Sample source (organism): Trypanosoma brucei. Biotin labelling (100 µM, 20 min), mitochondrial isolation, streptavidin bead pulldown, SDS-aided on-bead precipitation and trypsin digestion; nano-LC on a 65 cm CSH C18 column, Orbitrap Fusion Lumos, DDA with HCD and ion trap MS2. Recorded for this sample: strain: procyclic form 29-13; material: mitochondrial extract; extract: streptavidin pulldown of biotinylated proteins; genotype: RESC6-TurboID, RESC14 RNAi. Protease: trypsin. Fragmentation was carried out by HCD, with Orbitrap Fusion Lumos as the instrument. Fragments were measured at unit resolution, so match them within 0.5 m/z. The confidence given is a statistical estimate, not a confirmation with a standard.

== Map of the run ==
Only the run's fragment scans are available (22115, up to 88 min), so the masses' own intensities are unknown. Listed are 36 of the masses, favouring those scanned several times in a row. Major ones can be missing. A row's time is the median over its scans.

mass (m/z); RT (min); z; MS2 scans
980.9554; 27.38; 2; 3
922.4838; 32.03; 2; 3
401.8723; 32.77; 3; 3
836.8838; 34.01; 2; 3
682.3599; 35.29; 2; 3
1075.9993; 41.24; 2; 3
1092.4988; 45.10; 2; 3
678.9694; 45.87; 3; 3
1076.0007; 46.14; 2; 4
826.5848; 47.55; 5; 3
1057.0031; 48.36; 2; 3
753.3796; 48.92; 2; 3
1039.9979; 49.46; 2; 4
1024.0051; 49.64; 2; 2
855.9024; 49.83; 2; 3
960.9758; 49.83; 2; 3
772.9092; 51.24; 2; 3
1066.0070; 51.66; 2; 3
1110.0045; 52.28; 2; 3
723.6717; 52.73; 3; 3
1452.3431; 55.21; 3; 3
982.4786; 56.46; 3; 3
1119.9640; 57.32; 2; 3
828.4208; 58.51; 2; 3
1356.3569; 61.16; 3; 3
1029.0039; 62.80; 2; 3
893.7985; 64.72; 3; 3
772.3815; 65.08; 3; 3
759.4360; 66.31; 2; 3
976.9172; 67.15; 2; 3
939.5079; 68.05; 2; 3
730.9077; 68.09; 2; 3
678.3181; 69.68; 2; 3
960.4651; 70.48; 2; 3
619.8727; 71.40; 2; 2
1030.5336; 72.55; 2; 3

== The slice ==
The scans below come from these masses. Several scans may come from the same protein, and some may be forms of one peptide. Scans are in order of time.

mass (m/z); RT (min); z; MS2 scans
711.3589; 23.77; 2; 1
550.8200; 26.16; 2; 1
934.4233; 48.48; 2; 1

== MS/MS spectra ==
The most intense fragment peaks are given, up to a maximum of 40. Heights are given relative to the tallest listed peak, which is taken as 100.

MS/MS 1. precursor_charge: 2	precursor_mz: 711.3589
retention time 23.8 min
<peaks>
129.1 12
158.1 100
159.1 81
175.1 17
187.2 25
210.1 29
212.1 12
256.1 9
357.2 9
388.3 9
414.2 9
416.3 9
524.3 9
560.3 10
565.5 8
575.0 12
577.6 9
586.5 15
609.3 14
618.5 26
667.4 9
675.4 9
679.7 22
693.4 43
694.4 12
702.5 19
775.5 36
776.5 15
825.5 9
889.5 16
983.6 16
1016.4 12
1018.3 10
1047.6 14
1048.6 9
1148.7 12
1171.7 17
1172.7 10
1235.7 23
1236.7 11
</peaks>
Ions assigned: y1 = 175.1, y3 = 416.3, y6 = 775.5, y6++ = 388.3, y7 = 889.5, y9 = 1047.6, y9++ = 524.3, y10 = 1148.7, y10++ = 575.0, y11 = 1235.7, y11++ = 618.5, b2 = 187.2, y1-NH3 = 158.1, b3-H2O = 256.1, b4-H2O = 357.2, b5-H2O = 414.2, precursor-H2O++ = 702.5, y6 13C = 776.5, y9 13C = 1048.6, y11 13C = 1236.7
Rank 1: SVSTGTNPM(+15.99)DLKR
Reliability: 0.99

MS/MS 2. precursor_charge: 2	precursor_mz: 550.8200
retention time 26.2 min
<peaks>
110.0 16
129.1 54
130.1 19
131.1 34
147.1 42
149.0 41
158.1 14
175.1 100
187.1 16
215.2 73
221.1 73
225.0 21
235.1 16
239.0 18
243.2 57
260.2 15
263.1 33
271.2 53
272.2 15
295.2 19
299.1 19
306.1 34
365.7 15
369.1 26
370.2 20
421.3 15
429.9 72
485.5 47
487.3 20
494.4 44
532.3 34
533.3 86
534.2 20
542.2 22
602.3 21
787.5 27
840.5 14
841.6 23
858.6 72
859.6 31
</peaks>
Ions assigned: y1 = 147.1, y2 = 260.2, y4 = 487.3, y5 = 602.3, y7 = 787.5, y8 = 858.6, y8++ = 429.9, y9++ = 494.4, b2 = 243.2, y1-H2O = 129.1, y8-H2O = 840.5, a2 = 215.2, b8 or y8-NH3 = 841.6, precursor-H2O++ = 542.2, y8 13C = 859.6
Rank 1: LEAGKDVQIK
Reliability: 0.99

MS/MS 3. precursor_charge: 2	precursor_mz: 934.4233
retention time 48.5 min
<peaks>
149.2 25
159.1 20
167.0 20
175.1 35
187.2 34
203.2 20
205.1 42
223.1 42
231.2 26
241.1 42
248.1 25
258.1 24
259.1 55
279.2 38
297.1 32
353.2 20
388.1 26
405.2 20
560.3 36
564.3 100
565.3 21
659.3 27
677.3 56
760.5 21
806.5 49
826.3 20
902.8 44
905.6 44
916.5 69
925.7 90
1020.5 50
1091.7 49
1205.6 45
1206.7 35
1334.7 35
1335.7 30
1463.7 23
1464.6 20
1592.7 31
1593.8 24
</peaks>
Ions assigned: y1 = 175.1, y4 = 564.3, y5 = 677.3, y6 = 806.5, y7 = 905.6, y8 = 1020.5, y9 = 1091.7, y10 = 1205.6, y11 = 1334.7, y12 = 1463.7, y13 = 1592.7, b3 = 405.2, b2-H2O = 258.1, b2-NH3 = 259.1, b3-NH3 = 388.1, a2 = 248.1, precursor-H2O++ = 925.7, y4 13C = 565.3, y10 13C = 1206.7, y11 13C = 1335.7, y12 13C = 1464.6, y13 13C = 1593.8
Rank 1: QFEEENADVELPYER
Reliability: 0.99

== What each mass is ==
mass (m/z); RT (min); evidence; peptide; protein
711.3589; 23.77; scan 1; SVSTGTNPM(+15.99)DLKR; Chaperonin Hsp60, mitochondrial, putative (Q381T1)
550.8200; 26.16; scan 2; LEAGKDVQIK; Tb05.27M3.500
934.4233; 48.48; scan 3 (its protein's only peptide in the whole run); QFEEENADVELPYER; Transmembrane protein (Q382U4) (rests on one peptide)